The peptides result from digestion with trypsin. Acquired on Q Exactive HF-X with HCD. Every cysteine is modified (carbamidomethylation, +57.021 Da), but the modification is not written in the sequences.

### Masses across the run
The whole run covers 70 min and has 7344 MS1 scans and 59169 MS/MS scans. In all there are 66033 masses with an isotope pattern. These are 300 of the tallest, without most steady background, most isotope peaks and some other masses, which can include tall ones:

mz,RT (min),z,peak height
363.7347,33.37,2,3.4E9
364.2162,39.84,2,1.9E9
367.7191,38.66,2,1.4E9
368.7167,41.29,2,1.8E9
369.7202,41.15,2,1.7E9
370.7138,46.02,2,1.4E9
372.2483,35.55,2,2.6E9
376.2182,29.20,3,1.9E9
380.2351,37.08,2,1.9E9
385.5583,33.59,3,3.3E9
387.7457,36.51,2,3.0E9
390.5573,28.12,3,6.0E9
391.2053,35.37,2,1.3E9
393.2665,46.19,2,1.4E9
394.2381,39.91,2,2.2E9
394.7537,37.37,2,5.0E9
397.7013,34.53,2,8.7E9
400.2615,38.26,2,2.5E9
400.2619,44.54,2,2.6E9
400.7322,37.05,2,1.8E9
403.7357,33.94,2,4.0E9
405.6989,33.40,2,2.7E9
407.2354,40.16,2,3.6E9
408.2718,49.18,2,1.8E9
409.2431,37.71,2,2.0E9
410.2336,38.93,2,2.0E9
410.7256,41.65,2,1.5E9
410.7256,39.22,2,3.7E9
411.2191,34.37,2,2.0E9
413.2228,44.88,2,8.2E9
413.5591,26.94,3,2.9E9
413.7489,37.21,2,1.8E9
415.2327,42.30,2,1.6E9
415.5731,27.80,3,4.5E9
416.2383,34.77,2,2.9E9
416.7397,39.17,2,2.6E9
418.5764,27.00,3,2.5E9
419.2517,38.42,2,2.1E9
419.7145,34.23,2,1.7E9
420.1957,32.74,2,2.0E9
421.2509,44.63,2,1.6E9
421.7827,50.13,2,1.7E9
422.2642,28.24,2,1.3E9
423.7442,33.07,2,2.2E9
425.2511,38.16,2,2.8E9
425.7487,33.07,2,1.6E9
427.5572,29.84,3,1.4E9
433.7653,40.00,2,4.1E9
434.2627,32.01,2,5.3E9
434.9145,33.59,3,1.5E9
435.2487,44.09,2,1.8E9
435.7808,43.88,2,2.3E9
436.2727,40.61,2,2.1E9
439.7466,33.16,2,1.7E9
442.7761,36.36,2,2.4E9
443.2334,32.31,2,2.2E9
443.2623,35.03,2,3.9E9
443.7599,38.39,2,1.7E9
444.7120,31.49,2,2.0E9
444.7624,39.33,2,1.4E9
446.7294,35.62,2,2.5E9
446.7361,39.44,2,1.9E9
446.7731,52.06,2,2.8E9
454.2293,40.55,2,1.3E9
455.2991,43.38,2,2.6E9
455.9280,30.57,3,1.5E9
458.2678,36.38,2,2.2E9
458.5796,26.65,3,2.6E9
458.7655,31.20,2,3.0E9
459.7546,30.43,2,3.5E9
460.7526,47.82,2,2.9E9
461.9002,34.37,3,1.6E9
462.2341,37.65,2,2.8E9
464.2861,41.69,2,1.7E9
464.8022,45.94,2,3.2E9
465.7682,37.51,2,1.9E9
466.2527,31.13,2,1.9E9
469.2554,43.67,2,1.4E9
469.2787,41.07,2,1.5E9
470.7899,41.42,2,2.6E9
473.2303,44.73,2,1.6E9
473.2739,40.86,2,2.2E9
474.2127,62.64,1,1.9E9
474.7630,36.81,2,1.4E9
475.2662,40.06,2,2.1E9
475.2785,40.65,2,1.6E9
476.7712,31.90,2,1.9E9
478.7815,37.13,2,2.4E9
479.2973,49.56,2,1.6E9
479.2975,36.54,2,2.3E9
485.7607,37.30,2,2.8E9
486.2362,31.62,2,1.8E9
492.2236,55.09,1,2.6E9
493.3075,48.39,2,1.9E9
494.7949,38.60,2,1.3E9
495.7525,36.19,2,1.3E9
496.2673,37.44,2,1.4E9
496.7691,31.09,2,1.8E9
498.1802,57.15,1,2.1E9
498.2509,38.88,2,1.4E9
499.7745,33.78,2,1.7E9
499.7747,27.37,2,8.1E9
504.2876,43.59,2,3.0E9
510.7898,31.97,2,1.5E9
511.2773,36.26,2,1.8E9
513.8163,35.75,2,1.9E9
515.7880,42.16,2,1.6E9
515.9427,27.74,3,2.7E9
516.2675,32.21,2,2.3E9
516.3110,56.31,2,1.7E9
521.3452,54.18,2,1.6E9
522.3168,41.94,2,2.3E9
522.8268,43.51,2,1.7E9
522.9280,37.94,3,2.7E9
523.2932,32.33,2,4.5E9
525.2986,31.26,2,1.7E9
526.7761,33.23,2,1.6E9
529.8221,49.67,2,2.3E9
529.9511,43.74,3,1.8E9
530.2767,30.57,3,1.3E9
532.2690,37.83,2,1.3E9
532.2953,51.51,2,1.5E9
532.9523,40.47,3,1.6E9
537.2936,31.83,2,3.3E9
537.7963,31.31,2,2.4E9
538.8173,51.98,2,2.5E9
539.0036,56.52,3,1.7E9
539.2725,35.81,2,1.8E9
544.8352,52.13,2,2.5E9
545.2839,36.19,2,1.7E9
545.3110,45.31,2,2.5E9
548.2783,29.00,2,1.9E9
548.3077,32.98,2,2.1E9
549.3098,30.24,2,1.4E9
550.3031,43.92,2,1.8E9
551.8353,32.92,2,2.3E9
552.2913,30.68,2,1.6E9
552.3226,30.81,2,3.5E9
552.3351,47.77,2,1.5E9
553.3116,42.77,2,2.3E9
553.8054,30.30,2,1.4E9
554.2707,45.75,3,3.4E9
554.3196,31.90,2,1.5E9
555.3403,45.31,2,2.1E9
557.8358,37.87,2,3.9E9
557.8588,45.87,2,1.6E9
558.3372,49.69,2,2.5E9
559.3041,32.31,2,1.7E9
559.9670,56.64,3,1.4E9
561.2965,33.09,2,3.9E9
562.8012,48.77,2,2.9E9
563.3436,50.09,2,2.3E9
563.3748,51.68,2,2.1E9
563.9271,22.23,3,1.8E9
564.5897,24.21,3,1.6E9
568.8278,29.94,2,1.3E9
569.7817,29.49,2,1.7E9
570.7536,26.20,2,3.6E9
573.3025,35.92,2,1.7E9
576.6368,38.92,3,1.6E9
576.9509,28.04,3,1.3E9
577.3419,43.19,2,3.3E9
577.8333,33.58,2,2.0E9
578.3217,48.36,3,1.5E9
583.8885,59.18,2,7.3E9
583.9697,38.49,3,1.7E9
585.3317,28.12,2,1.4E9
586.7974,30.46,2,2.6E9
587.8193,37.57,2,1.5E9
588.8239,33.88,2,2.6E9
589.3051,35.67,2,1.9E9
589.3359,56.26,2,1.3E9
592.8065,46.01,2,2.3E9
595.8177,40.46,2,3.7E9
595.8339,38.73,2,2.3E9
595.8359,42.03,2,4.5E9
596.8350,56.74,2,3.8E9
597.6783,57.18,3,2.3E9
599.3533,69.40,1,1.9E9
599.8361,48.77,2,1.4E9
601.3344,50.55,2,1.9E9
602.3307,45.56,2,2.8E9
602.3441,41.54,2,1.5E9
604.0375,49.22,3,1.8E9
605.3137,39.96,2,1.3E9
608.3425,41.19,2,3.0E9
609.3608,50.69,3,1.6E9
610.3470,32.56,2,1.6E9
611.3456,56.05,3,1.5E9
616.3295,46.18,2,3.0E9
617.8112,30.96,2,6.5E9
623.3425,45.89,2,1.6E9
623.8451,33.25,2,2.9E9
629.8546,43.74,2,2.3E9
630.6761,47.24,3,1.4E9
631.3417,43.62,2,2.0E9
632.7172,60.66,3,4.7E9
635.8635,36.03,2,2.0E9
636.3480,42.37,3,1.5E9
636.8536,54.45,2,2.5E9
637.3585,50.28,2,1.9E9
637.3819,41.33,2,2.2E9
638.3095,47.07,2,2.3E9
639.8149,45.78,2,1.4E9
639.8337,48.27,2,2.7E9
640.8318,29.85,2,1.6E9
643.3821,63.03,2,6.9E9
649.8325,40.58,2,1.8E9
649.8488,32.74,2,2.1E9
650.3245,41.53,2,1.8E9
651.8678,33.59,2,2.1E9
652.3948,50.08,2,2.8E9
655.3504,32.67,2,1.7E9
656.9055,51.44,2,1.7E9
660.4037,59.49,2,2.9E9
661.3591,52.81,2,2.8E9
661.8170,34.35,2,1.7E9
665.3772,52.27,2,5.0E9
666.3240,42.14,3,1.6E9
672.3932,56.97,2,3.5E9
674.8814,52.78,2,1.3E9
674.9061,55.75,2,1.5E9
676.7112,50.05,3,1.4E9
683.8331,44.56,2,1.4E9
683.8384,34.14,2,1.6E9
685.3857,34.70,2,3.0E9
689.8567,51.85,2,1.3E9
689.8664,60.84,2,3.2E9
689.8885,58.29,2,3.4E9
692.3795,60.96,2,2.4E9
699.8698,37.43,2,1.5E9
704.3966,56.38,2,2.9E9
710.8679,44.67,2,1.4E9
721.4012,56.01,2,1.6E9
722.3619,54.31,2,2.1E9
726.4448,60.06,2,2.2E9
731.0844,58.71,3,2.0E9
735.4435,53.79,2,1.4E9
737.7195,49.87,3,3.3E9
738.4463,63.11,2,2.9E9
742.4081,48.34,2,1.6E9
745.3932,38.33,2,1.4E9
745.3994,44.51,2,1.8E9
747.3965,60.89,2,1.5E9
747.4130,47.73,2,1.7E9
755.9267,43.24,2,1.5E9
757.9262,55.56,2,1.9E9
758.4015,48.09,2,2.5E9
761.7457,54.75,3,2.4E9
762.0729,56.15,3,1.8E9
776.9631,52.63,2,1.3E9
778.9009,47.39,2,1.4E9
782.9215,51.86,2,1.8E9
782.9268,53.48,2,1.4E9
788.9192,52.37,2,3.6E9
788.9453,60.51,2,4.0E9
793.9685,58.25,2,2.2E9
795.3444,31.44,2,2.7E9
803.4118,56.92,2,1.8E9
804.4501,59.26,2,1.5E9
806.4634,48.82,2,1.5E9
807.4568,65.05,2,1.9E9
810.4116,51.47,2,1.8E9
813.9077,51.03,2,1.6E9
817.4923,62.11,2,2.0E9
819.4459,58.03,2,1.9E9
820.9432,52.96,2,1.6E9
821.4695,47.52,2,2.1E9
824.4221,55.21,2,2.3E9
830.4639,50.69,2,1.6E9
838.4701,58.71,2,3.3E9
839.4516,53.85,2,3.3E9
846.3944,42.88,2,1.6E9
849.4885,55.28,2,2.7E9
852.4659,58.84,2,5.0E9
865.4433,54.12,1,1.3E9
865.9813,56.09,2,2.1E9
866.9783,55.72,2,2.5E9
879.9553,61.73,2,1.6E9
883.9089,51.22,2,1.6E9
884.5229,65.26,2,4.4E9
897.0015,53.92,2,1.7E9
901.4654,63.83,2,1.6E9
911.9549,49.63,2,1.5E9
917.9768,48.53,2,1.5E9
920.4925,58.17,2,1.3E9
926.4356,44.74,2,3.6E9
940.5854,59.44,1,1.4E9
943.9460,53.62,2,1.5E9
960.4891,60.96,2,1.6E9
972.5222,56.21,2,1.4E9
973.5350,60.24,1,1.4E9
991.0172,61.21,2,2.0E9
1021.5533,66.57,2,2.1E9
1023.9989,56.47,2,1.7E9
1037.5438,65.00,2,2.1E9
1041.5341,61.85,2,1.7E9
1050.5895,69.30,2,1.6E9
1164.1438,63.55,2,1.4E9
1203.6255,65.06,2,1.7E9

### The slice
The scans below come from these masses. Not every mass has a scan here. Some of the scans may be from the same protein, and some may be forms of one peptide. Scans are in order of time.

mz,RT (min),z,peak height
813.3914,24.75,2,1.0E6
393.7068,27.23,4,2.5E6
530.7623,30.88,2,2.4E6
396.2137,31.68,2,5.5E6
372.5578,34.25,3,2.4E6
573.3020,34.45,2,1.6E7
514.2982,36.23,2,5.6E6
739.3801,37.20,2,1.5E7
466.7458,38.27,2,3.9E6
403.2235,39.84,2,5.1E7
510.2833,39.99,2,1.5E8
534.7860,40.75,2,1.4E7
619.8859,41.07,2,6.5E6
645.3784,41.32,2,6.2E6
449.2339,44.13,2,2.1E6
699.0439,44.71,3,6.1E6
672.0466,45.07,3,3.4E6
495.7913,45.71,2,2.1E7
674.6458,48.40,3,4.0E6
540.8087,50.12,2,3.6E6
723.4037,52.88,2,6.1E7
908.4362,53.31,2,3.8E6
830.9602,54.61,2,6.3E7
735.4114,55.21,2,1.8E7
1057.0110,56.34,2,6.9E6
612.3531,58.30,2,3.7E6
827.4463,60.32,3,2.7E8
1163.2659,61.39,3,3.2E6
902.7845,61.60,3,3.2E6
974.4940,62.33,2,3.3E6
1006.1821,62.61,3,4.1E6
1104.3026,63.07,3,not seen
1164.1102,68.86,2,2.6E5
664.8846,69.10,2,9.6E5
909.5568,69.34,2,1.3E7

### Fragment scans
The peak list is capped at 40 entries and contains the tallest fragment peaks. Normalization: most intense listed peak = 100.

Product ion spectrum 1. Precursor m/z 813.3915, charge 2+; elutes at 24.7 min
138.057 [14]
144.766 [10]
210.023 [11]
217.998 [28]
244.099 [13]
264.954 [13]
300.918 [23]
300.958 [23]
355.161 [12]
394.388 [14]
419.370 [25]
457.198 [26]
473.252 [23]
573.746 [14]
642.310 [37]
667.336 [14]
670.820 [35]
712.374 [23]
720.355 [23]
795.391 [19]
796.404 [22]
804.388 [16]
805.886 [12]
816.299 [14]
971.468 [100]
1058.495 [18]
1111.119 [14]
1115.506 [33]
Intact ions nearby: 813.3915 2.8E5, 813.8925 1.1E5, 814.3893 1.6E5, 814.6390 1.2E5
Ions assigned: nothing assigned
Suggested sequence: no peptide assigned

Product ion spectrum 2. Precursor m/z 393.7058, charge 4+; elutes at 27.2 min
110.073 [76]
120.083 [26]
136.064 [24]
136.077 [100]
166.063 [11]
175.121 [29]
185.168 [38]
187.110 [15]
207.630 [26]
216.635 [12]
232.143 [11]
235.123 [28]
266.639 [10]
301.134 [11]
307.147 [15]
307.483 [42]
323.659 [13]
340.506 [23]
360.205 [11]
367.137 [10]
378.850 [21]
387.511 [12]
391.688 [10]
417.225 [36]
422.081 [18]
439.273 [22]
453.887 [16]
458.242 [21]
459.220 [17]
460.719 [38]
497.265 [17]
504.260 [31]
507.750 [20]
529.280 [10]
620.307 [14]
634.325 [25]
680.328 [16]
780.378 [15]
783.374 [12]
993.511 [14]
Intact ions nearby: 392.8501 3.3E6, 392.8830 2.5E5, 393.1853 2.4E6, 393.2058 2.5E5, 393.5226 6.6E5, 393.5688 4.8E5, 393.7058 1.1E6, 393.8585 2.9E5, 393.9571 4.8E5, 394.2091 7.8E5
Ions assigned: 175.121 y1 +R, 216.635 y3^2+ +EK, 634.325 y5 +SD, 993.511 y8 +PYV, 497.265 y8^2+, 680.328 y11^2+ +NDH, 453.887 y11^3+, 207.630 y3-H2O^2+, 529.280 y4-H2O, 504.260 b9-H2O^2+, 185.168 a2, 187.110 internal VS, 235.123 internal HP, 110.073 immonium H, 136.077 immonium Y
Suggested sequence: VINDHPYVSDEKR - 0.90
Source protein: LacI family transcriptional regulator (BTBSAS_80015, A0A1D2KH80)

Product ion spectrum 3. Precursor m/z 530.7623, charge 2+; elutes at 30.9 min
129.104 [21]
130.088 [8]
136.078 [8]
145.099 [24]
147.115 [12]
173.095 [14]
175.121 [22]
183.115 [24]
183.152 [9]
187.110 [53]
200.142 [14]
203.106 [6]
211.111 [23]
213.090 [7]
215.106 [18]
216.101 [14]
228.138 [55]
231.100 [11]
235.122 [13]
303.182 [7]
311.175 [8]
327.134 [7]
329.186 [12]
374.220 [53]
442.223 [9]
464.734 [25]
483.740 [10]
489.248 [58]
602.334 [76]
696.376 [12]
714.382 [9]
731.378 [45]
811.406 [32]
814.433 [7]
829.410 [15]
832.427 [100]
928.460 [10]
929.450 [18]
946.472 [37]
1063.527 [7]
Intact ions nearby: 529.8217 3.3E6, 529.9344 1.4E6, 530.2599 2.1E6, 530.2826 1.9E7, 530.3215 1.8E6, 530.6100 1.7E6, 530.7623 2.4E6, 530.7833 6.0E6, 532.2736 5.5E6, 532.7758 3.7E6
Ions assigned: nothing assigned
Suggested sequence: no reliable match

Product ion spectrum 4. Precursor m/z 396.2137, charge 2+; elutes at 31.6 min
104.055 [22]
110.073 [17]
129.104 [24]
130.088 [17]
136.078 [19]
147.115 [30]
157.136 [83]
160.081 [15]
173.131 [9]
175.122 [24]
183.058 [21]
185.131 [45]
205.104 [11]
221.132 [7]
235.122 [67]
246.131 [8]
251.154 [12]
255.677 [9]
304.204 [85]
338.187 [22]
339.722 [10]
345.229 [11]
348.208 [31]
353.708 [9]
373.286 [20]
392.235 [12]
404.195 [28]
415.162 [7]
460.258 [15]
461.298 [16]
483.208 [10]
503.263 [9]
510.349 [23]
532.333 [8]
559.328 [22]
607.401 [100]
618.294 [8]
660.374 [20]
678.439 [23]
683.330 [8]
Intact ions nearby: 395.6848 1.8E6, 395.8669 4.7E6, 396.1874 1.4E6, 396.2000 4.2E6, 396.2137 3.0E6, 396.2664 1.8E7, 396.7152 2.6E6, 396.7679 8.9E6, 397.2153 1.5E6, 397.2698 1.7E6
Ions assigned: 175.122 y1 +R, 345.229 y3 +AV, 460.258 y4 +D, 559.328 y5 +V, 660.374 y6 +T, 205.104 a2, 104.055 immonium M
Suggested sequence: MTVDAVR - 0.90
Source protein: Histidinol dehydrogenase (hisD, A0A1D2LKB4)
Probably mixed in: TVHMVDVNDR [z=3] - 338.187 b3, 404.195 y3, 503.263 y4, 618.294 y5, 683.330 b6

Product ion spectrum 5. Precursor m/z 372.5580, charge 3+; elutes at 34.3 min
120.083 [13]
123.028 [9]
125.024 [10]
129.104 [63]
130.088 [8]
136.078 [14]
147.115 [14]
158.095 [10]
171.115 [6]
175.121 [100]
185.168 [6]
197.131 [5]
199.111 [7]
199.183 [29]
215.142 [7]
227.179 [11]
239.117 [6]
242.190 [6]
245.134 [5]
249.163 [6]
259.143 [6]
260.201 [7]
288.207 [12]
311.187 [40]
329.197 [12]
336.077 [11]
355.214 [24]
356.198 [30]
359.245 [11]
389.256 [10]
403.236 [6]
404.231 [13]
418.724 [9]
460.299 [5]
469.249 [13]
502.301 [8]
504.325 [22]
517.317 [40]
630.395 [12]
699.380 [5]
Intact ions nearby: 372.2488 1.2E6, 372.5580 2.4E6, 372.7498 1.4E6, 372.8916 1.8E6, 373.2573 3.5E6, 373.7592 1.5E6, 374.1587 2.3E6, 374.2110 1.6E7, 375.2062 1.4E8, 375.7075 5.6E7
Ions assigned: 175.121 y1 +R, 288.207 y2 +I, 359.245 y3 +A, 242.190 b2 +IK, 158.095 y1-NH3
Suggested sequence: IKIEGDTAIR - 0.30 or none of these - 0.70
Source protein: Histidinol dehydrogenase (hisD, A0A1D2LKB4), if the peptide is right

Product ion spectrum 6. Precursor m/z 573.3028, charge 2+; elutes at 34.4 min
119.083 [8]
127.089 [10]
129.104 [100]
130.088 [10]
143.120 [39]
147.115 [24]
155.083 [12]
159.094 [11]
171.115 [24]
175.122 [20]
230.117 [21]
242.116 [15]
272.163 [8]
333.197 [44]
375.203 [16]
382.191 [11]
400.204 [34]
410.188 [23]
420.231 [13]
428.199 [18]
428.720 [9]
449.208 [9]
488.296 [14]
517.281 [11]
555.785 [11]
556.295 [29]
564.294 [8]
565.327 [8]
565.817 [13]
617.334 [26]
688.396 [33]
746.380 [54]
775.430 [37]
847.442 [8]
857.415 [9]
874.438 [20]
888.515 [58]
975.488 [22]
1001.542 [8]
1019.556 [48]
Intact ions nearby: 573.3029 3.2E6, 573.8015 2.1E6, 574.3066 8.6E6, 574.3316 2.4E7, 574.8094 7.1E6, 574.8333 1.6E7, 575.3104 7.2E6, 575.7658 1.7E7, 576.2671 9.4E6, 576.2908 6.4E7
Ions assigned: 175.122 y1 +R, 375.203 y3 +AE, 617.334 y5 +EL, 746.380 y6 +E, 874.438 y7 +Q, 975.488 y8 +T, 171.115 b2 +GL, 272.163 b3 +T, 857.415 y7-NH3, 428.720 y7-H2O^2+, 143.120 a2, 564.294 precursor-H2O^2+
Suggested sequence: GLTQEELAER - 0.99
Source protein: Putative transcriptional regulatorCro/CI family (BTBSAS_10139, A0A1D2LEF7)

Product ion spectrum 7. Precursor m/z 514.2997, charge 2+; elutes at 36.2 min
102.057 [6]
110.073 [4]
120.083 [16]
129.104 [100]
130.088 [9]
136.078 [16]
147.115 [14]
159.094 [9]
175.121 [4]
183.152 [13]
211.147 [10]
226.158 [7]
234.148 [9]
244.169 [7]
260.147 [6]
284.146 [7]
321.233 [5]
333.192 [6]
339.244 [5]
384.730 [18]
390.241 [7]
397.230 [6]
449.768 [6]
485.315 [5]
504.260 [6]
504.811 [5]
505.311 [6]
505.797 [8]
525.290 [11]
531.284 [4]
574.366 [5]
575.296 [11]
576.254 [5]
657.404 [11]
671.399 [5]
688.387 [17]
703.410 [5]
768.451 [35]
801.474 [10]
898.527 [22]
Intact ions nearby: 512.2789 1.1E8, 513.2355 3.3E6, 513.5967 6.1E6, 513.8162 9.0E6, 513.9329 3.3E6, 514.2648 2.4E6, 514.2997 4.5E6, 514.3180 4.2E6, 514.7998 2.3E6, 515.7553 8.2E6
Ions assigned: 147.115 y1 +K, 244.169 y2 +P, 485.315 y4 +IQ, 671.399 y5 +W, 768.451 y6 +P, 384.730 y6^2+, 260.147 b2 +MK, 129.104 y1-H2O, 130.088 y1-NH3, 226.158 y2-H2O, 397.230 internal PWI, 525.290 internal PWIQ, 159.094 immonium W
Suggested sequence: MKPWIQPK - 0.75 or MKPWLQPK - 0.15
Source protein: Na+/H+ antiporter subunit A (CNY62_07505, A0A1D2K0W8)
Probably mixed in: M(ox)ANKDPYEALGVSK [z=3] - 234.148 y2, 390.241 y4, 574.366 y6, 576.254 b5, 703.410 y7

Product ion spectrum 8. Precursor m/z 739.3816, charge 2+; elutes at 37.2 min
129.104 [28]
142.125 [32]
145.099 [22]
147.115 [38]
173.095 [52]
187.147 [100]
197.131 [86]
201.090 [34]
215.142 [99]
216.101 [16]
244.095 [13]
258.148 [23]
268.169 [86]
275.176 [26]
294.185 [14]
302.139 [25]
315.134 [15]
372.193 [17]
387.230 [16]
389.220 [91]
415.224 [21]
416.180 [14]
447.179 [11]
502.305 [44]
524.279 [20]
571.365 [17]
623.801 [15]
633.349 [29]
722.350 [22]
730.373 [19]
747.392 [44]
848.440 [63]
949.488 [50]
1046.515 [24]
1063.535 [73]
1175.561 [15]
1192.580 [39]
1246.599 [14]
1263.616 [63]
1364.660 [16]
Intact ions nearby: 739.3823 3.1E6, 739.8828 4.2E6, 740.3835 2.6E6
Ions assigned: 147.115 y1 +K, 275.176 y2 +Q, 389.220 y3 +N, 502.305 y4 +L, 633.349 y5 +M, 747.392 y6 +N, 848.440 y7 +T, 949.488 y8 +T, 1063.535 y9 +N, 1192.580 y10 +E, 1263.616 y11 +A, 1364.660 y12 +T, 215.142 b2 +IT, 415.224 b4 +AE, 129.104 y1-H2O, 258.148 y2-NH3, 372.193 y3-NH3, 1046.515 y9-NH3, 1175.561 y10-NH3, 1246.599 y11-NH3, 623.801 y11-NH3^2+, 197.131 b2-H2O, 268.169 b3-H2O, 187.147 a2, 387.230 a4, 730.373 precursor-H2O^2+, 145.099 internal TA-CO, 173.095 internal TA, 201.090 internal AE, 216.101 internal NT, 244.095 internal EN, 302.139 internal TAE, 315.134 internal AEN, 416.180 internal TAEN
Suggested sequence: ITAENTTNMLNQK - 0.99
Source protein: L,D-TPase catalytic domain-containing protein (BTBSAS_40101, A0A2X0QY02)

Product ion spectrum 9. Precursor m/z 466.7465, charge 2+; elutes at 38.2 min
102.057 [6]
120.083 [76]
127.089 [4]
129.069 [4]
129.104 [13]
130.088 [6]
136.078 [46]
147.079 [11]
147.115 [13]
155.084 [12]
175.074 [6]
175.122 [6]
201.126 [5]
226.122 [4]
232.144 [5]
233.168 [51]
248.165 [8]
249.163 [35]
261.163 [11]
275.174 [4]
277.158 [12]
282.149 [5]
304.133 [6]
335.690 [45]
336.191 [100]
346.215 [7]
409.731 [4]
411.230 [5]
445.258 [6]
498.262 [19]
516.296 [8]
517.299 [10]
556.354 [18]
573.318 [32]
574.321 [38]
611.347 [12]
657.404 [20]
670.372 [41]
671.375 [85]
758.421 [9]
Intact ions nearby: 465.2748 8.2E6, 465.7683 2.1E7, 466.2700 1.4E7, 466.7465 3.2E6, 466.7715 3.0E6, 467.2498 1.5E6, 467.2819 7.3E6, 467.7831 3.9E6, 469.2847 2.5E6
Ions assigned: 147.115 y1 +K, 248.165 y2 +T, 411.230 y3 +Y, 498.262 y4 +S, 611.347 y5 +I, 758.421 y6 +F, 175.074 b2 +SS, 129.104 y1-H2O, 130.088 y1-NH3, 304.133 b3-H2O, 147.079 a2, 120.083 immonium F, 136.078 immonium Y
Suggested sequence: SSFISYTK - 0.99
Source protein: Histidinol dehydrogenase (hisD, A0A1D2LKB4)
Probably mixed in: IFPGANVGR [z=2] - 175.122 y1, 232.144 y2, 261.163 b2, 445.258 y4, 516.296 y5, 573.318 y6, 670.372 y7

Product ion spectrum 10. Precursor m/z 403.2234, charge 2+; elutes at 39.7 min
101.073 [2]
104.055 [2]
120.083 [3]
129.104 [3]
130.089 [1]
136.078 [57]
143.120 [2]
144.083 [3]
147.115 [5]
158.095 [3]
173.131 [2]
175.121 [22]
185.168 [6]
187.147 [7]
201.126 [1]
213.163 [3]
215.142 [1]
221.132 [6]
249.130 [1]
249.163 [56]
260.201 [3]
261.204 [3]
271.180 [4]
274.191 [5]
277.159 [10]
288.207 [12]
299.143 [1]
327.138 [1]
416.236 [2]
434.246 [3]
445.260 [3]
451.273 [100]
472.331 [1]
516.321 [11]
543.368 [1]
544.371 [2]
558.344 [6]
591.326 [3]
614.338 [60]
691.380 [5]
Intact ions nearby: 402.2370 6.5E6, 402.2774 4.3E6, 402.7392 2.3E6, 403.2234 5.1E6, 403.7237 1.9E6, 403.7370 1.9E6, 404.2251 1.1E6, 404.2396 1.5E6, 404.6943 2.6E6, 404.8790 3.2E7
Ions assigned: nothing assigned
Suggested sequence: not identified

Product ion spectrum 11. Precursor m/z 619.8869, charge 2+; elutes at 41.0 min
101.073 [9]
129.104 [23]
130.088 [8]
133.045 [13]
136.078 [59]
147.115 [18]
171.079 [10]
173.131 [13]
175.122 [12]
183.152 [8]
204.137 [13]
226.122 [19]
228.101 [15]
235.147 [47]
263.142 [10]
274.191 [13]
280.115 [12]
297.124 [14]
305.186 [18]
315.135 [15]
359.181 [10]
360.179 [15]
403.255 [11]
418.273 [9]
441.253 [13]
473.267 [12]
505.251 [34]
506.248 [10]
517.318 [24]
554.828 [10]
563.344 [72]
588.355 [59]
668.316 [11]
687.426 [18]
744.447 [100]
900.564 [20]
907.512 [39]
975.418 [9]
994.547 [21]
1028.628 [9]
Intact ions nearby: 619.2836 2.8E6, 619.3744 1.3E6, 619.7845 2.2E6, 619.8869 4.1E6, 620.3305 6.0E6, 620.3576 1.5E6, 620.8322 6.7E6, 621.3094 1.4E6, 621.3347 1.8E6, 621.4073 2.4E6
Ions assigned: 147.115 y1 +K, 204.137 y2 +G, 305.186 y3 +T, 418.273 y4 +I, 900.564 y9, 1028.628 y10 +Q, 563.344 y11^2+ +P, 129.104 y1-H2O, 130.088 y1-NH3, 554.828 y11-NH3^2+, 183.152 a2, 101.073 immonium Q
Suggested sequence: IPQGQVVVITGK - 0.99
Source protein: ABC transporter domain-containing protein (BTBSAS_90047, A0A2X0QRL2)
Probably mixed in: GSTSYGVASALAR [z=2] - 175.122 y1, 517.318 y5, 588.355 y6, 687.426 y7, 744.447 y8, 907.512 y9, 994.547 y10

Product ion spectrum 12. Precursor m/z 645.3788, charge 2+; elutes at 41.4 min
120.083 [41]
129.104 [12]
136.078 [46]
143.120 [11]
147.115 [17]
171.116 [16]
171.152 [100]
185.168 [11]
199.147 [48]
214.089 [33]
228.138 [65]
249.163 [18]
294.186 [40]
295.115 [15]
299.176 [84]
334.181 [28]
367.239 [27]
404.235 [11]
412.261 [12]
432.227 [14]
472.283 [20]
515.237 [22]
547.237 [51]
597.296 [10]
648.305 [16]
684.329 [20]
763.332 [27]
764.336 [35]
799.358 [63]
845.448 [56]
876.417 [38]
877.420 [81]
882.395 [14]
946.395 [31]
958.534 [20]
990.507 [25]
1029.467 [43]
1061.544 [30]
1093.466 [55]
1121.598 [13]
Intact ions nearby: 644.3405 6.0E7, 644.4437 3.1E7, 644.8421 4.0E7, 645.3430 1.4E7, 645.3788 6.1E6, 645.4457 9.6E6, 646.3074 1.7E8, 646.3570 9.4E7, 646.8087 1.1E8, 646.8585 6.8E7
Ions assigned: 147.115 y1 +K, 367.239 b4, 472.283 y5-NH3, 185.168 a2, 136.078 immonium Y
Suggested sequence: IVGPGNVYVATAK at M+1 - 0.40 or none of these - 0.60
Source protein: Histidinol dehydrogenase (hisD, A0A1D2LKB4), if the peptide is right

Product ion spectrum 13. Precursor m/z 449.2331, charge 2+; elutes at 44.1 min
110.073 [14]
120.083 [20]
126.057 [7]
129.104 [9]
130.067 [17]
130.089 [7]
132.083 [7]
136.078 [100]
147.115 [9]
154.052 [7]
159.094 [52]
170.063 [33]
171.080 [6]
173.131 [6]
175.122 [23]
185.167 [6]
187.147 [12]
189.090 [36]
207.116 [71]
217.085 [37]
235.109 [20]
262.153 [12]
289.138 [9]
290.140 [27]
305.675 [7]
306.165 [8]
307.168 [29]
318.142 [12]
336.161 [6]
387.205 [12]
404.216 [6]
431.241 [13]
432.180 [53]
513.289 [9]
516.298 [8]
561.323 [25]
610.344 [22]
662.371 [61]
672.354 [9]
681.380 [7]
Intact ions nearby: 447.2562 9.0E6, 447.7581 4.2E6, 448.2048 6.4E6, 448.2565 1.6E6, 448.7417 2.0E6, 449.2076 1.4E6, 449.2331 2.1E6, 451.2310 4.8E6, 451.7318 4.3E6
Ions assigned: nothing assigned
Suggested sequence: no reliable match

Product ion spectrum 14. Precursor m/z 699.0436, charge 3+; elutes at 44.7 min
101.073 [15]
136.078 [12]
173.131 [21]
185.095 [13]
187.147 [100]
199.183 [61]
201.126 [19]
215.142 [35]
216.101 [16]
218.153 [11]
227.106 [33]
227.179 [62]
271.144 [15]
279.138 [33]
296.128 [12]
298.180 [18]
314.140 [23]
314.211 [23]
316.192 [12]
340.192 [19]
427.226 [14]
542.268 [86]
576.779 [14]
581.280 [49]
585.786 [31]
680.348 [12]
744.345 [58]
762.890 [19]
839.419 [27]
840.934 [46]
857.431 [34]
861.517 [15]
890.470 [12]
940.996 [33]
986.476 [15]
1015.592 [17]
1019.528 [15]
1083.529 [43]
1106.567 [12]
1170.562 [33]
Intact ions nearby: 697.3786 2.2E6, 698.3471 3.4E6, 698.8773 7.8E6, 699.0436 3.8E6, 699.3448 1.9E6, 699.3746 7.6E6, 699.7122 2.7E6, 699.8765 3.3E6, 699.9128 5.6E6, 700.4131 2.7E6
Ions assigned: 218.153 y2 +AK, 762.890 y14^2+, 840.934 y16^2+ +GV, 890.470 y17^2+ +V, 940.996 y18^2+ +T, 215.142 b2 +TI, 316.192 b3 +T, 201.126 y2-NH3, 298.180 b3-H2O, 187.147 a2, 216.101 internal TGG, 314.211 internal ITV, 101.073 immonium Q
Suggested sequence: TITVGVTGGPHEQIMQEVAK - 0.90
Source protein: Lipoprotein (metQ, A0A1D2KXD6)

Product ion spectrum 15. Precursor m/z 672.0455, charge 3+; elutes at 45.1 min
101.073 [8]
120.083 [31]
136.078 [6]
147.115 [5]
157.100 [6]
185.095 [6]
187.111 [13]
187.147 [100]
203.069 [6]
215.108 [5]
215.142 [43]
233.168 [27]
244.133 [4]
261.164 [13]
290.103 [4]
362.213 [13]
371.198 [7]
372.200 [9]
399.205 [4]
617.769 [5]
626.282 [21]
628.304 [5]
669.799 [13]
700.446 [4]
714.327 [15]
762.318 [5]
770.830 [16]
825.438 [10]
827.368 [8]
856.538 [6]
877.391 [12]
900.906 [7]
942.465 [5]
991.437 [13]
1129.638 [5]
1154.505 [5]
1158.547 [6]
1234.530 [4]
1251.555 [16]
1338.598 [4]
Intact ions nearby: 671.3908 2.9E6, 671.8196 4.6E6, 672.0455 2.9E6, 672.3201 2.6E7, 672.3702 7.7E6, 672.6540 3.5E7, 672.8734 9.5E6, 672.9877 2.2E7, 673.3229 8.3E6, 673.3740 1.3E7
Ions assigned: 147.115 y1 +K, 187.147 y3^2+ +LL, 700.446 y6 +QQA, 856.538 y8 +GV, 1129.638 y11 +SGE, 244.133 internal VSG, 101.073 immonium Q
Suggested sequence: NVSITRDVSGEGVQQALLK - 0.50 or none of these - 0.50
Source protein: ATP-dependent Clp protease ATP-binding subunit ClpX (clpX, A0A2R7ZZM6, Carnobacterium divergens), if the peptide is right

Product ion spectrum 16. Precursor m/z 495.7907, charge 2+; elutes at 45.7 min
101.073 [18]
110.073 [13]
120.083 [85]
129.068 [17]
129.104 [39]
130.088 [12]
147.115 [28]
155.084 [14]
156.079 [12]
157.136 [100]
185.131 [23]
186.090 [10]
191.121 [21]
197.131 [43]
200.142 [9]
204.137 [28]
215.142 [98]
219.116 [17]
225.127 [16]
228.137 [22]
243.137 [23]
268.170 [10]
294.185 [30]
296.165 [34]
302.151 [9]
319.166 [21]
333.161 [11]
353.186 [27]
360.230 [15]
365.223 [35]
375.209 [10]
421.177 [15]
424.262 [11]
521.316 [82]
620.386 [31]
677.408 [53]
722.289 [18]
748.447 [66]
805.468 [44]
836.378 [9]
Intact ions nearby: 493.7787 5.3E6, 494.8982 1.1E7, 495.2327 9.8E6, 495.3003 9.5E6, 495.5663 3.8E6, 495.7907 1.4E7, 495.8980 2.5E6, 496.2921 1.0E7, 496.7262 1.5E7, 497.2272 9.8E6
Ions assigned: 147.115 y1 +K, 294.185 y2 +F, 365.223 y3 +A, 521.316 y5 +GV, 620.386 y6 +V, 677.408 y7 +G, 748.447 y8 +A, 243.137 b2 +EL, 129.104 y1-H2O, 130.088 y1-NH3, 225.127 b2-H2O, 296.165 b3-H2O, 353.186 b4-H2O, 215.142 a2, 101.073 internal AG-CO, 129.068 internal AG, 157.136 internal LA-CO, 185.131 internal LA, 191.121 internal AF-CO, 219.116 internal AF, 228.137 internal AGV, 375.209 internal GVAF, 120.083 immonium F
Suggested sequence: ELAGVGVAFK - 0.99
Source protein: Single-stranded-DNA-specific exonuclease RecJ (recJ, A0A291KE20)

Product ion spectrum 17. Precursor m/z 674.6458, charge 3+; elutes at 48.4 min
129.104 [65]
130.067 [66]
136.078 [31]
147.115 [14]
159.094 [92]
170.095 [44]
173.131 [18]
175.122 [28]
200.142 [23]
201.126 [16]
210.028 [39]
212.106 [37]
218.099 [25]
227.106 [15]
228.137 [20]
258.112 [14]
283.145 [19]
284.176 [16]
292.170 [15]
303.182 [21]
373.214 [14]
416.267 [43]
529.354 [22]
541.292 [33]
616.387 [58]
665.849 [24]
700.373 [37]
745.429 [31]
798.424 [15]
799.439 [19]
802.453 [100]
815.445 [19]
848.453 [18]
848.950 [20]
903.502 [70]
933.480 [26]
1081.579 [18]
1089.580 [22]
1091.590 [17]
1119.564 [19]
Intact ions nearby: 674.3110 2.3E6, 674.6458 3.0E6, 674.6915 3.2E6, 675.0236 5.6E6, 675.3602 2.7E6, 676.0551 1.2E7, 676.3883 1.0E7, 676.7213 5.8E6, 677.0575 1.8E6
Ions assigned: nothing assigned
Suggested sequence: unknown

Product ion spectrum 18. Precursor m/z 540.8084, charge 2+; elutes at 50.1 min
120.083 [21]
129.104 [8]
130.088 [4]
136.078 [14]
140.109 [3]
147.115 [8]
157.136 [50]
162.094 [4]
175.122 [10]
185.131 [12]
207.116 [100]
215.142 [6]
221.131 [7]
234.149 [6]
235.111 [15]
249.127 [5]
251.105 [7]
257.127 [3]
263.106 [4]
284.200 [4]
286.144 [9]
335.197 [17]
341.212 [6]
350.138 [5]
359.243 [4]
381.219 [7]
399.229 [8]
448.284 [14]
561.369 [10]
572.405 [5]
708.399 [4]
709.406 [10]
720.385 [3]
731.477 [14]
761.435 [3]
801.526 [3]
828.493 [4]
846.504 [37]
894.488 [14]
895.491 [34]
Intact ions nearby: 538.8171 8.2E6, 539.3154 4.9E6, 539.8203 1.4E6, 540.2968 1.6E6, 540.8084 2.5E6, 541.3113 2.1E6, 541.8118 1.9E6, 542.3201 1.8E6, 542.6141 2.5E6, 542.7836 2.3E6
Ions assigned: 147.115 y1 +K, 234.149 y2 +S, 335.197 y3 +T, 448.284 y4 +I, 561.369 y5 +I, 731.477 y7 +GL, 846.504 y8 +D, 235.111 b2 +SF, 350.138 b3 +D, 129.104 y1-H2O, 130.088 y1-NH3, 828.493 y8-H2O, 207.116 a2, 215.142 internal IT, 263.106 internal FD, 284.200 internal GLI, 286.144 internal DGL, 399.229 internal DGLI, 120.083 immonium F
Suggested sequence: SFDGLIITSK - 0.99
Source protein: LacI family transcriptional regulator (BTBSAS_80015, A0A1D2KH80)

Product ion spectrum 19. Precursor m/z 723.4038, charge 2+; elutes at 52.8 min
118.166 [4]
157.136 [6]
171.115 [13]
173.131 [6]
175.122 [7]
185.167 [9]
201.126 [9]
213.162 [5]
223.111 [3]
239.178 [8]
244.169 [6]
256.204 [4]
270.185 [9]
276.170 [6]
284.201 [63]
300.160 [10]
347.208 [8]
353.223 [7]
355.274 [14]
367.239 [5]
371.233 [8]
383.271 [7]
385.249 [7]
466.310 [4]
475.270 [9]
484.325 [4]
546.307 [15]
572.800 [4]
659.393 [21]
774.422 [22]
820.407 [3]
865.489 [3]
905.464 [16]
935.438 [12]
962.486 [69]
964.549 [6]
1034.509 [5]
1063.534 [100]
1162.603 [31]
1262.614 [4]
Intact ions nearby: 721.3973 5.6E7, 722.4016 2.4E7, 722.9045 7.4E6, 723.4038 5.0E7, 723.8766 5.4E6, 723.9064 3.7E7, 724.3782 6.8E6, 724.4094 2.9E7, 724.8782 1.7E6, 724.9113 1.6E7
Ions assigned: 175.122 y1 +R, 276.170 y2 +T, 347.208 y3 +A, 475.270 y4 +Q, 546.307 y5 +A, 659.393 y6 +L, 774.422 y7 +D, 905.464 y8 +M, 962.486 y9 +G, 1063.534 y10 +T, 1162.603 y11 +V, 171.115 b2 +LG, 284.201 b3 +I, 383.271 b4 +V, 572.800 y11-H2O^2+, 466.310 b5-H2O, 256.204 a3, 355.274 a4, 173.131 internal VT-CO, 185.167 internal IV-CO, 201.126 internal VT, 213.162 internal IV, 270.185 internal GIV, 371.233 internal GIVT
Suggested sequence: LGIVTGMDLAQATR - 0.99
Source protein: Divalent metal cation transporter MntH (mntH, A0A1D2KA37)
Probably mixed in: AIDLVDEACATIR [z=2] - 300.160 b3, 820.407 y7, 935.438 y8, 1034.509 y9, 1262.614 y11

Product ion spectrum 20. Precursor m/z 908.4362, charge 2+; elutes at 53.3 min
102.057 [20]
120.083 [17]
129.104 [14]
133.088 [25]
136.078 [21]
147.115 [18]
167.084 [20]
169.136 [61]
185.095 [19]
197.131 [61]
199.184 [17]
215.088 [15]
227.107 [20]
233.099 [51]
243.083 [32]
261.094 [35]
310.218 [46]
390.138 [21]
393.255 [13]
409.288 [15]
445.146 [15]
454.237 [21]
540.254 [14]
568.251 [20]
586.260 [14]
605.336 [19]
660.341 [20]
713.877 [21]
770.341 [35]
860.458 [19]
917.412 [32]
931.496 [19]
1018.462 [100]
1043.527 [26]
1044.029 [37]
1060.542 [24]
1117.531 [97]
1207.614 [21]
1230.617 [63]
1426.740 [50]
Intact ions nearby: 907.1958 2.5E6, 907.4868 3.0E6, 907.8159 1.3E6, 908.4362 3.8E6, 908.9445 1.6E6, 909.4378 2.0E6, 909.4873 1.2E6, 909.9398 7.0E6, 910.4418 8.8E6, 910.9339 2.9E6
Ions assigned: 147.115 y1 +K, 454.237 y4 +GSY, 770.341 y7 +SND, 917.412 y8 +F, 1018.462 y9 +T, 1117.531 y10 +V, 1230.617 y11 +I, 1426.740 y13 +PV, 713.877 y13^2+, 261.094 b2 +EM, 390.138 b3 +E, 586.260 b5 +PV, 129.104 y1-H2O, 243.083 b2-H2O, 568.251 b5-H2O, 102.057 a1, 233.099 a2, 169.136 internal PV-CO, 197.131 internal PV, 227.107 internal EP, 310.218 internal PVI, 409.288 internal PVIV, 120.083 immonium F, 136.078 immonium Y
Suggested sequence: EMEPVIVTFSNDGSYK - 0.90
Source protein: Putative transcriptional regulatorCro/CI family (BTBSAS_10139, A0A1D2LEF7)
Probably mixed in: EMSDFFEATVANGAEAK [z=2] - 660.341 y7, 860.458 y9, 931.496 y10, 1060.542 y11, 1207.614 y12

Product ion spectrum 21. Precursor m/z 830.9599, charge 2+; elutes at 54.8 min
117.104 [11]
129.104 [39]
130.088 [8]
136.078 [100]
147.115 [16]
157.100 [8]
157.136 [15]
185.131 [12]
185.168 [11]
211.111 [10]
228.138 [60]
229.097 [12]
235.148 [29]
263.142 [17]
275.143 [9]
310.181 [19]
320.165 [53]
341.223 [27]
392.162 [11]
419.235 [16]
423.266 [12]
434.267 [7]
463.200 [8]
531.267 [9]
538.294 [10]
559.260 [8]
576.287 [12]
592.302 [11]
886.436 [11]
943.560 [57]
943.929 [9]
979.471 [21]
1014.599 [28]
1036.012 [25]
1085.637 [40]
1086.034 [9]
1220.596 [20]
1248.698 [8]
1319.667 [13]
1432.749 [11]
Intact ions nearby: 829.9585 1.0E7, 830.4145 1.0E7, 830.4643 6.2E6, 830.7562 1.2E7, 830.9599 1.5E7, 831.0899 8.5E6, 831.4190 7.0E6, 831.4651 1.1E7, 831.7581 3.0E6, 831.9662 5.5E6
Ions assigned: 147.115 y1 +K, 434.267 y4 +VST, 943.560 y9, 1014.599 y10 +A, 1085.637 y11 +A, 1248.698 y12 +Y, 185.131 b2 +AI, 576.287 b5 +NNY, 129.104 y1-H2O, 130.088 y1-NH3, 559.260 b5-NH3, 157.136 a2, 392.162 internal NNY, 463.200 internal NNYA, 136.078 immonium Y
Suggested sequence: AINNYAAPLLADVSTK - 0.90
Source protein: Single-stranded-DNA-specific exonuclease RecJ (recJ, A0A291KE20)
Probably mixed in: GVYVLADSGEGEKTTAEMIDLYK [z=3] - 157.100 b2, 310.181 y2, 320.165 b3, 419.235 b4, 423.266 y3, 538.294 y4

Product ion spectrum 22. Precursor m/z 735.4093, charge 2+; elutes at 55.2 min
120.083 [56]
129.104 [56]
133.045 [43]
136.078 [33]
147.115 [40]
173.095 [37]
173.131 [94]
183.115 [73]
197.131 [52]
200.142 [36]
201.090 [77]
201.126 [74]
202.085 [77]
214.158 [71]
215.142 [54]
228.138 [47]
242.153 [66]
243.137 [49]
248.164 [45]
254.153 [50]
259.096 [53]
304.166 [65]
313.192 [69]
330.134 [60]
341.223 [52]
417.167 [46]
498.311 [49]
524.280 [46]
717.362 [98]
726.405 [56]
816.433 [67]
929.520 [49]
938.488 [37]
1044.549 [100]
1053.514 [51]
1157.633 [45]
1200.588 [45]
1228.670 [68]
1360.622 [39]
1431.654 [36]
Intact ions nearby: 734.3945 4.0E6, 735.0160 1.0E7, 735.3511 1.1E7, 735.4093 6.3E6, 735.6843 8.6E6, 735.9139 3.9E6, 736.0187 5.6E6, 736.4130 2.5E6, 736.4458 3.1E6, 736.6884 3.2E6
Ions assigned: 304.166 y2 +ER, 717.362 y6, 816.433 y7 +V, 929.520 y8 +L, 1044.549 y9 +D, 1157.633 y10 +I, 1228.670 y11 +A, 242.153 b2 +QL, 313.192 b3 +A, 524.280 b5-NH3, 214.158 a2, 726.405 precursor-H2O^2+
Suggested sequence: QLAIDLVAINDER - 0.99
Source protein: Single-stranded-DNA-specific exonuclease RecJ (recJ, A0A291KE20)

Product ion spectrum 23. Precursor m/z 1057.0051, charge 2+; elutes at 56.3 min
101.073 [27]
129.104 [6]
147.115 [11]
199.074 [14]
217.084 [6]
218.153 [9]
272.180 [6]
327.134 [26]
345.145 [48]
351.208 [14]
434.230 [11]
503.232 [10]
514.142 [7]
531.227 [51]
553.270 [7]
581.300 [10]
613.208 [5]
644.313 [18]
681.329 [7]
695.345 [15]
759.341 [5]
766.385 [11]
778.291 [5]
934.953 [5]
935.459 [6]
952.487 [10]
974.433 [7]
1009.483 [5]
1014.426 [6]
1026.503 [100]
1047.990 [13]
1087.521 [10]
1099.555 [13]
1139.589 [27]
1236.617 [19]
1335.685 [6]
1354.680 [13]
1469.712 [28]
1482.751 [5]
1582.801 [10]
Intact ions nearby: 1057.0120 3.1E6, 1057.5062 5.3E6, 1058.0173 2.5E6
Ions assigned: 147.115 y1 +K, 218.153 y2 +A, 434.230 y4 +SE, 581.300 y5 +F, 695.345 y6 +N, 766.385 y7 +A, 1026.503 y9 +PY, 1139.589 y10 +L, 1354.680 y12 +SQ, 1469.712 y13 +D, 1582.801 y14 +I, 217.084 b2 +DT, 345.145 b3 +Q, 531.227 b4 +W, 644.313 b5 +I, 759.341 b6 +D, 974.433 b8 +SQ, 1087.521 b9 +L, 129.104 y1-H2O, 1009.483 y9-NH3, 199.074 b2-H2O, 327.134 b3-H2O, 503.232 a4, 101.073 immonium Q
Suggested sequence: DTQWIDSQLPYANFSEAK - 0.90
Source protein: Pentapeptide repeat-containing protein (CNY62_04520, A0A291KES3)
Probably mixed in: EDGDDVFVHFSAIQSDGFK [z=2] - 351.208 y3, 553.270 y5, 681.329 y6, 952.487 y9, 1014.426 b9, 1099.555 y10, 1236.617 y11, 1335.685 y12, 1482.751 y13

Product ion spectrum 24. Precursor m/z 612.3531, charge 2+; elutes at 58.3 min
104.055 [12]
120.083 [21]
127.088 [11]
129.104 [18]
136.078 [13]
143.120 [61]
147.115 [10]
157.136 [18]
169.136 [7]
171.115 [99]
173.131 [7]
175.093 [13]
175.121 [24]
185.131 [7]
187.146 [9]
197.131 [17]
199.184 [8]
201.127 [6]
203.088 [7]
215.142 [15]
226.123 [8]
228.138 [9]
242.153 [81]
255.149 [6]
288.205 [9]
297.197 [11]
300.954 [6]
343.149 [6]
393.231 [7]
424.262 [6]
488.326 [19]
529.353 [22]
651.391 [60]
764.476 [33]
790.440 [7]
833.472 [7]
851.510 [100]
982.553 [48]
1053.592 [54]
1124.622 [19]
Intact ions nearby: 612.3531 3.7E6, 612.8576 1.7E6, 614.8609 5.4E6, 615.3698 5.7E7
Ions assigned: 175.121 y1 +R, 288.205 y2 +I, 488.326 y4 +SL, 651.391 y5 +Y, 764.476 y6 +I, 851.510 y7 +S, 982.553 y8 +M, 1053.592 y9 +A, 1124.622 y10 +A, 171.115 b2 +VA, 242.153 b3 +A, 143.120 a2, 173.131 internal SI-CO, 175.093 internal AM-CO, 201.127 internal SI, 203.088 internal AM, 104.055 immonium M, 136.078 immonium Y
Suggested sequence: VAAMSIYSLIR - 0.99
Source protein: Na+/H+ antiporter subunit A (CNY62_07505, A0A1D2K0W8)

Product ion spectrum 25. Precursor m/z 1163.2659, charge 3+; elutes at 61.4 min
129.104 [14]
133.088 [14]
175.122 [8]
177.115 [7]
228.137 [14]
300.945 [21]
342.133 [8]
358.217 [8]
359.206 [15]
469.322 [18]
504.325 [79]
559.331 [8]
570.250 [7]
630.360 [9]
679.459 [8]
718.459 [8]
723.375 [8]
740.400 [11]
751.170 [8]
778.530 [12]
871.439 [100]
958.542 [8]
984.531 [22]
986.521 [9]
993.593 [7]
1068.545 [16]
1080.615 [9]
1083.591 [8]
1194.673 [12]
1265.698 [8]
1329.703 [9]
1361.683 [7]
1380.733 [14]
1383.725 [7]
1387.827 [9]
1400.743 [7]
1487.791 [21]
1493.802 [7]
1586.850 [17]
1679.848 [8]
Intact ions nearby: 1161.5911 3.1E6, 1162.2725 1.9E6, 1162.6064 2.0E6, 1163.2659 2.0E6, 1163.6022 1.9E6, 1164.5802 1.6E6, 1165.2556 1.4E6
Ions assigned: 504.325 y4, 718.459 y6 +TL, 993.593 y8 +FQ, 1080.615 y9 +S, 1194.673 y10 +N, 1265.698 y11 +A, 1380.733 y12 +D, 1493.802 y13 +L, 1068.545 b9, 1679.848 b15, 129.104 y1-H2O, 358.217 internal LPF
Suggested sequence: LKVFSDYNTPNTALDQGELDANSFQTLPFLK at M+1 - 0.60 or LKVFSDYNTPNTALDQ(deam)GELDANSFQTLPFLK - 0.20 or LKVFSDYNTPN(deam)TALDQGELDANSFQTLPFLK - 0.10
Source protein: Lipoprotein (metQ, A0A1D2KXD6)

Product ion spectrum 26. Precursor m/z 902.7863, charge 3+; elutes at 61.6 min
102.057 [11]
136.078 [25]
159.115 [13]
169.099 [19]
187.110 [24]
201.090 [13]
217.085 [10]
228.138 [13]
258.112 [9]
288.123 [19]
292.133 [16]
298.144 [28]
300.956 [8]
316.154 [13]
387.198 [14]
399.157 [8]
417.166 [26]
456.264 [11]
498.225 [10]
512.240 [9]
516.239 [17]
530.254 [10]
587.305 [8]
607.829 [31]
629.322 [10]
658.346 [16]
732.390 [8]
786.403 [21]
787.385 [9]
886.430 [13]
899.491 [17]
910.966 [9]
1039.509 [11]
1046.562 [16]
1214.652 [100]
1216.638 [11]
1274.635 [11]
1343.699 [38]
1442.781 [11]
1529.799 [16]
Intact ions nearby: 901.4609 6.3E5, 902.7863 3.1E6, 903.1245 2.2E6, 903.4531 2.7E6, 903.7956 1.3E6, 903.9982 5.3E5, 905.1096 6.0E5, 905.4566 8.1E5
Ions assigned: 456.264 y4, 587.305 y5 +M, 658.346 y6 +A, 786.403 y7 +Q, 899.491 y8 +I, 1046.562 y9 +F, 1214.652 y11 +PA, 607.829 y11^2+, 1343.699 y12 +E, 1529.799 y14 +SV, 910.966 y16^2+ +YQ, 1039.509 y19^2+ +DAA, 187.110 b2 +VS, 316.154 b3 +E, 516.239 b5 +AE, 629.322 b6 +I, 886.430 b9 +DAA, 169.099 b2-H2O, 298.144 b3-H2O, 498.225 b5-H2O, 159.115 a2, 201.090 internal EA, 217.085 internal SE, 258.112 internal DAA, 288.123 internal SEA, 292.133 internal YQ, 417.166 internal SEAE, 102.057 immonium E, 136.078 immonium Y
Suggested sequence: VSEAEIDAAYQSVEPAFIQAMTHAK - 0.99
Source protein: Histidinol dehydrogenase (hisD, A0A1D2LKB4)

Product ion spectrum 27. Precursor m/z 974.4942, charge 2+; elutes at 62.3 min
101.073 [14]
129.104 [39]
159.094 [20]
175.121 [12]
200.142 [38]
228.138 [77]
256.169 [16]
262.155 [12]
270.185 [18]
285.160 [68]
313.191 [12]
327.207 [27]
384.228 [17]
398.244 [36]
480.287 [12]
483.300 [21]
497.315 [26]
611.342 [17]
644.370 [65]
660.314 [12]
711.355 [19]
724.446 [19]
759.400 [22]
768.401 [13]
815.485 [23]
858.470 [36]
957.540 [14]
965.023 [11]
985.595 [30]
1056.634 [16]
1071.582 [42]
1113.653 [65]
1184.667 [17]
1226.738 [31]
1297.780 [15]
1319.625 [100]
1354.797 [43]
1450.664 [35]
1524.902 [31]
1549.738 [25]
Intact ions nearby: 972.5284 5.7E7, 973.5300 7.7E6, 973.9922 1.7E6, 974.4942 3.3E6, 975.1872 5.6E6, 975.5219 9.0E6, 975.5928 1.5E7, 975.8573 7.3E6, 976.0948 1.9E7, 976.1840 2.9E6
Ions assigned: 175.121 y1 +R, 711.355 y5, 1319.625 y10, 660.314 y10^2+, 1450.664 y11 +M, 1549.738 y12 +V, 228.138 b2 +NI, 285.160 b3 +G, 398.244 b4 +I, 497.315 b5 +V, 480.287 b5-NH3, 200.142 a2, 270.185 internal GIV
Suggested sequence: NIGIVMPFSNYPYFER at M+1 - 0.90
Source protein: LacI family transcriptional regulator (BTBSAS_80015, A0A1D2KH80)

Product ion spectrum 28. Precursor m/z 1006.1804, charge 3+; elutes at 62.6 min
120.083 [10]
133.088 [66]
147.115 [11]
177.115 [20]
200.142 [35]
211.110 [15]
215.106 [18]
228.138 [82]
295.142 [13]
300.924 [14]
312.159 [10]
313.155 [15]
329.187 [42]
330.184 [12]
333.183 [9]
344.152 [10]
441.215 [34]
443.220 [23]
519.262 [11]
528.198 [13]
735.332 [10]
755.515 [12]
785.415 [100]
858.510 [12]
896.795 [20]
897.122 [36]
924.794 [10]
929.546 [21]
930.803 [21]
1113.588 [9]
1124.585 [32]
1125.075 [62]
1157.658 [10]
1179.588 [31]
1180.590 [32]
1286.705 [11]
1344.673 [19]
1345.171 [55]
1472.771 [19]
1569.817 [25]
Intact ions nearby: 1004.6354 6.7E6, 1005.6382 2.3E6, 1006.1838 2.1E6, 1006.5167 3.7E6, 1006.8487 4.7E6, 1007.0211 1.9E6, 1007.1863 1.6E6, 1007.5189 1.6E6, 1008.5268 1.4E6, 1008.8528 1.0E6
Ions assigned: 147.115 y1 +K, 333.183 y3 +AD, 519.262 y4 +W, 735.332 y6 +SE, 1179.588 y10, 1124.585 y19^2+, 1344.673 y23^2+, 228.138 b2 +NL, 329.187 b3 +T, 211.110 b2-NH3, 312.159 b3-NH3, 1569.817 b14-NH3, 200.142 a2, 295.142 internal PSQ-H2O, 313.155 internal PSQ, 441.215 internal PSQQ, 120.083 immonium F, 1180.590 y10 isotope, 1345.171 y23^2+ isotope
Suggested sequence: NLTPSQQPDLFVVFNHPTFVSEWADK - 0.90
Source protein: Single-stranded-DNA-specific exonuclease RecJ (recJ, A0A291KE20)

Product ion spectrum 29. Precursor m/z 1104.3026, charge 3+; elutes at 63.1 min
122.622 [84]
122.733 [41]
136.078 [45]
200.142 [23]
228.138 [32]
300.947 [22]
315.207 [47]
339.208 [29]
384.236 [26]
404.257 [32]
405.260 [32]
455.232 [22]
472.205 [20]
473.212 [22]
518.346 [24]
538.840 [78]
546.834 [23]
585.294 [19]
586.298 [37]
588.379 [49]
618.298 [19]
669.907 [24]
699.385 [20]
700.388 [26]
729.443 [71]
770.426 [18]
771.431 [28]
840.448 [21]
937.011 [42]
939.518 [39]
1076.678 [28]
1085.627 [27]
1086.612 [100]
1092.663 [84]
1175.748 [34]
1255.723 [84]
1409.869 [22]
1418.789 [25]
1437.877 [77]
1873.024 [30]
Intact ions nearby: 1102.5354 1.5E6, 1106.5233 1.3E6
Ions assigned: 315.207 y3 +PAK, 1255.723 y12, 1418.789 y13 +Y, 1873.024 y19, 937.011 y19^2+, 1076.678 b11, 538.840 b11^2+, 1175.748 b12 +V, 588.379 b12^2+, 669.907 b13^2+ +Y, 1437.877 b14 +V, 200.142 y2-H2O, 228.138 internal AVG, 455.232 internal PGGTAA, 136.078 immonium Y
Suggested sequence: GQLIRPIAAVGVYVPGGTAAYPSSVLMNVLPAK at M+1 - 0.60 or none of these - 0.40
Source protein: Histidinol dehydrogenase (hisD, A0A1D2LKB4), if the peptide is right

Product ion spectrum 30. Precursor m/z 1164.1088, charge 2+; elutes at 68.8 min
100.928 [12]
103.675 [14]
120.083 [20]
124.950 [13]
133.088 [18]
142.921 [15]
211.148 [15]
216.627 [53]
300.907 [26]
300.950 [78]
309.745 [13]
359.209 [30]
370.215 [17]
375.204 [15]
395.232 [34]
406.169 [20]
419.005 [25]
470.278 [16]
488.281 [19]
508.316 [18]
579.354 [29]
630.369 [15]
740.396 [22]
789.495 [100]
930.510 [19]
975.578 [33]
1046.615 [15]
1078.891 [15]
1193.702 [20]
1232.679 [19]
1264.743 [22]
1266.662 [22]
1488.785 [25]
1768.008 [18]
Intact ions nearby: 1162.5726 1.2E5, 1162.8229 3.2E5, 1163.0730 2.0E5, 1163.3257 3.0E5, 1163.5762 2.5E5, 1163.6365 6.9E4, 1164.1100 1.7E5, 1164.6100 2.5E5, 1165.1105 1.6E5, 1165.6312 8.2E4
Ions assigned: 395.232 y3 +FTK, 508.316 y4 +L, 579.354 y5 +A, 789.495 y7 +PI, 975.578 y8 +W, 1046.615 y9 +A, 488.281 b5, 120.083 immonium F
Suggested sequence: TLTTAM(ox)ADQNAFAWPIALFTK - 0.90
Source protein: L,D-TPase catalytic domain-containing protein (BTBSAS_40101, A0A2X0QY02)

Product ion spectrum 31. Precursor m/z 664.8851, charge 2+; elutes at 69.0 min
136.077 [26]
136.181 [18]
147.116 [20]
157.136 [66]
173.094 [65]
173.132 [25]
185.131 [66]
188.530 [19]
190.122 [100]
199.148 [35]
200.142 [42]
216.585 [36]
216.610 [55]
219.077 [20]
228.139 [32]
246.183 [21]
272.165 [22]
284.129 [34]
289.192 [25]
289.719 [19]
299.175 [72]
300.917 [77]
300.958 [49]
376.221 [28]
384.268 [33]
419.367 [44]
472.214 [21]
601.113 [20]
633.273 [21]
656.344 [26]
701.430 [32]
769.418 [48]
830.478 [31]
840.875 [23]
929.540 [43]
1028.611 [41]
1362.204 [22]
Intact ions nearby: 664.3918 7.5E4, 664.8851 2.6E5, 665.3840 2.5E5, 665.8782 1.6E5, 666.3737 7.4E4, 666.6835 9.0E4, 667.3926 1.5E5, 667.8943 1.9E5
Ions assigned: nothing assigned
Suggested sequence: none found

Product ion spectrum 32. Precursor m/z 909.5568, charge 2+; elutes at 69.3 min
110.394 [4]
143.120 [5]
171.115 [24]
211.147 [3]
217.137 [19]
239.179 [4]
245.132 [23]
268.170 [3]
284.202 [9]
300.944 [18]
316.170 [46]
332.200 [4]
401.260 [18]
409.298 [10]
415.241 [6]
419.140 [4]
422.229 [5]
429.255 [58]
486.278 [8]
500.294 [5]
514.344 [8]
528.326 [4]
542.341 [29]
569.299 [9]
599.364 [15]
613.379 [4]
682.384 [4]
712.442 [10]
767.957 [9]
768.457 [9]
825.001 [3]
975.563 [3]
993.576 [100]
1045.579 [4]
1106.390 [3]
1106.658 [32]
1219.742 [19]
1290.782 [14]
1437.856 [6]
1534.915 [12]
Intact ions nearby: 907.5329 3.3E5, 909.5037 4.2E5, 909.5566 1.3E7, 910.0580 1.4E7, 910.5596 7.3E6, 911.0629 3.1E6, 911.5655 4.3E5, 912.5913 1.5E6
Ions assigned: 422.229 y4, 569.299 y5 +F, 682.384 y6 +I, 993.576 y9 +PLT, 1106.658 y10 +I, 1219.742 y11 +I, 1290.782 y12 +A, 1437.856 y13 +F, 1534.915 y14 +P, 767.957 y14^2+, 171.115 b2 +VA, 284.202 b3 +L, 528.326 b5 +PF, 599.364 b6 +A, 712.442 b7 +I, 975.563 y9-H2O, 143.120 a2, 211.147 internal LP, 217.137 internal PF-CO, 245.132 internal PF, 316.170 internal PFA, 332.200 internal FAI, 429.255 internal ALPF, 542.341 internal PFAII, 768.457 y14^2+ isotope
Suggested sequence: VALPFAIIPLTIFTSSK - 0.99
Source protein: Divalent metal cation transporter MntH (mntH, A0A1D2KA37)

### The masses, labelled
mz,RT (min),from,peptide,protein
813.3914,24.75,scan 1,unknown,-
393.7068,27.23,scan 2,VINDHPYVSDEKR,LacI family transcriptional regulator (A0A1D2KH80)
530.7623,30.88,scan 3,unknown,-
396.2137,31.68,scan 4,MTVDAVR,hisD
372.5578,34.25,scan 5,IKIEGDTAIR (only a guess),"hisD, if the peptide is right"
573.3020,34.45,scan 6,GLTQEELAER,Putative transcriptional regulatorCro/CI family (A0A1D2LEF7)
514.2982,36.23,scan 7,MKPWIQPK (I or L uncertain),Na+/H+ antiporter subunit A (A0A1D2K0W8)
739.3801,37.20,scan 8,ITAENTTNMLNQK,"L,D-TPase catalytic domain-containing protein (A0A2X0QY02)"
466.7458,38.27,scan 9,SSFISYTK,hisD
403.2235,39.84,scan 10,unknown,-
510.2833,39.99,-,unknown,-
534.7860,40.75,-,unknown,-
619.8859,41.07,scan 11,IPQGQVVVITGK,ABC transporter domain-containing protein (A0A2X0QRL2)
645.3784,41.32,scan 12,IVGPGNVYVATAK at M+1 (only a guess),"hisD, if the peptide is right"
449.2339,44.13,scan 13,unknown,-
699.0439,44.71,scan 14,TITVGVTGGPHEQIMQEVAK,metQ
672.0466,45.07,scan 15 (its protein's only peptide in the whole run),NVSITRDVSGEGVQQALLK (uncertain),"clpX, if the peptide is right (rests on one peptide)"
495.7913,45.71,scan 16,ELAGVGVAFK,recJ
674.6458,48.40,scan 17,unknown,-
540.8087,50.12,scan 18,SFDGLIITSK,LacI family transcriptional regulator (A0A1D2KH80)
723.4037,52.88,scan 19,LGIVTGMDLAQATR,mntH
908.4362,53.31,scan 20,EMEPVIVTFSNDGSYK,Putative transcriptional regulatorCro/CI family (A0A1D2LEF7)
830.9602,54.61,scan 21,AINNYAAPLLADVSTK,recJ
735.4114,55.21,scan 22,QLAIDLVAINDER,recJ
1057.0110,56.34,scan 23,DTQWIDSQLPYANFSEAK,Pentapeptide repeat-containing protein (A0A291KES3)
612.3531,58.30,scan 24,VAAMSIYSLIR,Na+/H+ antiporter subunit A (A0A1D2K0W8)
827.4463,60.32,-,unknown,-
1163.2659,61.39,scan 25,LKVFSDYNTPNTALDQGELDANSFQTLPFLK at M+1 (uncertain),metQ
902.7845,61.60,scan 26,VSEAEIDAAYQSVEPAFIQAMTHAK,hisD
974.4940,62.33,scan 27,NIGIVMPFSNYPYFER at M+1,LacI family transcriptional regulator (A0A1D2KH80)
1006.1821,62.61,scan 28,NLTPSQQPDLFVVFNHPTFVSEWADK,recJ
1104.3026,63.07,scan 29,GQLIRPIAAVGVYVPGGTAAYPSSVLMNVLPAK at M+1 (uncertain),"hisD, if the peptide is right"
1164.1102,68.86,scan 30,TLTTAM(ox)ADQNAFAWPIALFTK,"L,D-TPase catalytic domain-containing protein (A0A2X0QY02)"
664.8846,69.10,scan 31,unknown,-
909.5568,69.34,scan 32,VALPFAIIPLTIFTSSK,mntH

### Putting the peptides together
- Scans 2, 18 and 27: 3 peptides of LacI family transcriptional regulator (BTBSAS_80015, A0A1D2KH80). These scans cover residues 20-32, 60-75 and 114-123 of its 310 residues.
- Scans 4, 9 and 26: 3 peptides of Histidinol dehydrogenase (hisD, A0A1D2LKB4). These scans cover residues 6-12, 65-89 and 388-395 of its 428 residues. Scans 5, 12 and 29 may belong here too.
- Scans 6 and 20: 2 peptides of Putative transcriptional regulatorCro/CI family (BTBSAS_10139, A0A1D2LEF7). These scans cover residues 15-24 and 101-116 of its 180 residues.
- Scans 7 and 24: 2 peptides of Na+/H+ antiporter subunit A (CNY62_07505, A0A1D2K0W8). These scans cover residues 457-464 and 779-789 of its 801 residues.
- Scans 8 and 30: 2 peptides of L,D-TPase catalytic domain-containing protein (BTBSAS_40101, A0A2X0QY02). These scans cover residues 89-109 and 112-124 of its 454 residues.
- Scans 14 and 25: 2 peptides of Lipoprotein (metQ, A0A1D2KXD6). These scans cover residues 34-53 and 64-94 of its 271 residues.
- Scans 16, 21, 22 and 28: 4 peptides of Single-stranded-DNA-specific exonuclease RecJ (recJ, A0A291KE20). These scans cover residues 199-208, 312-324, 435-450 and 584-609 of its 773 residues.
- Scans 19 and 32: 2 peptides of Divalent metal cation transporter MntH (mntH, A0A1D2KA37). These scans cover residues 96-109 and 400-416 of its 452 residues.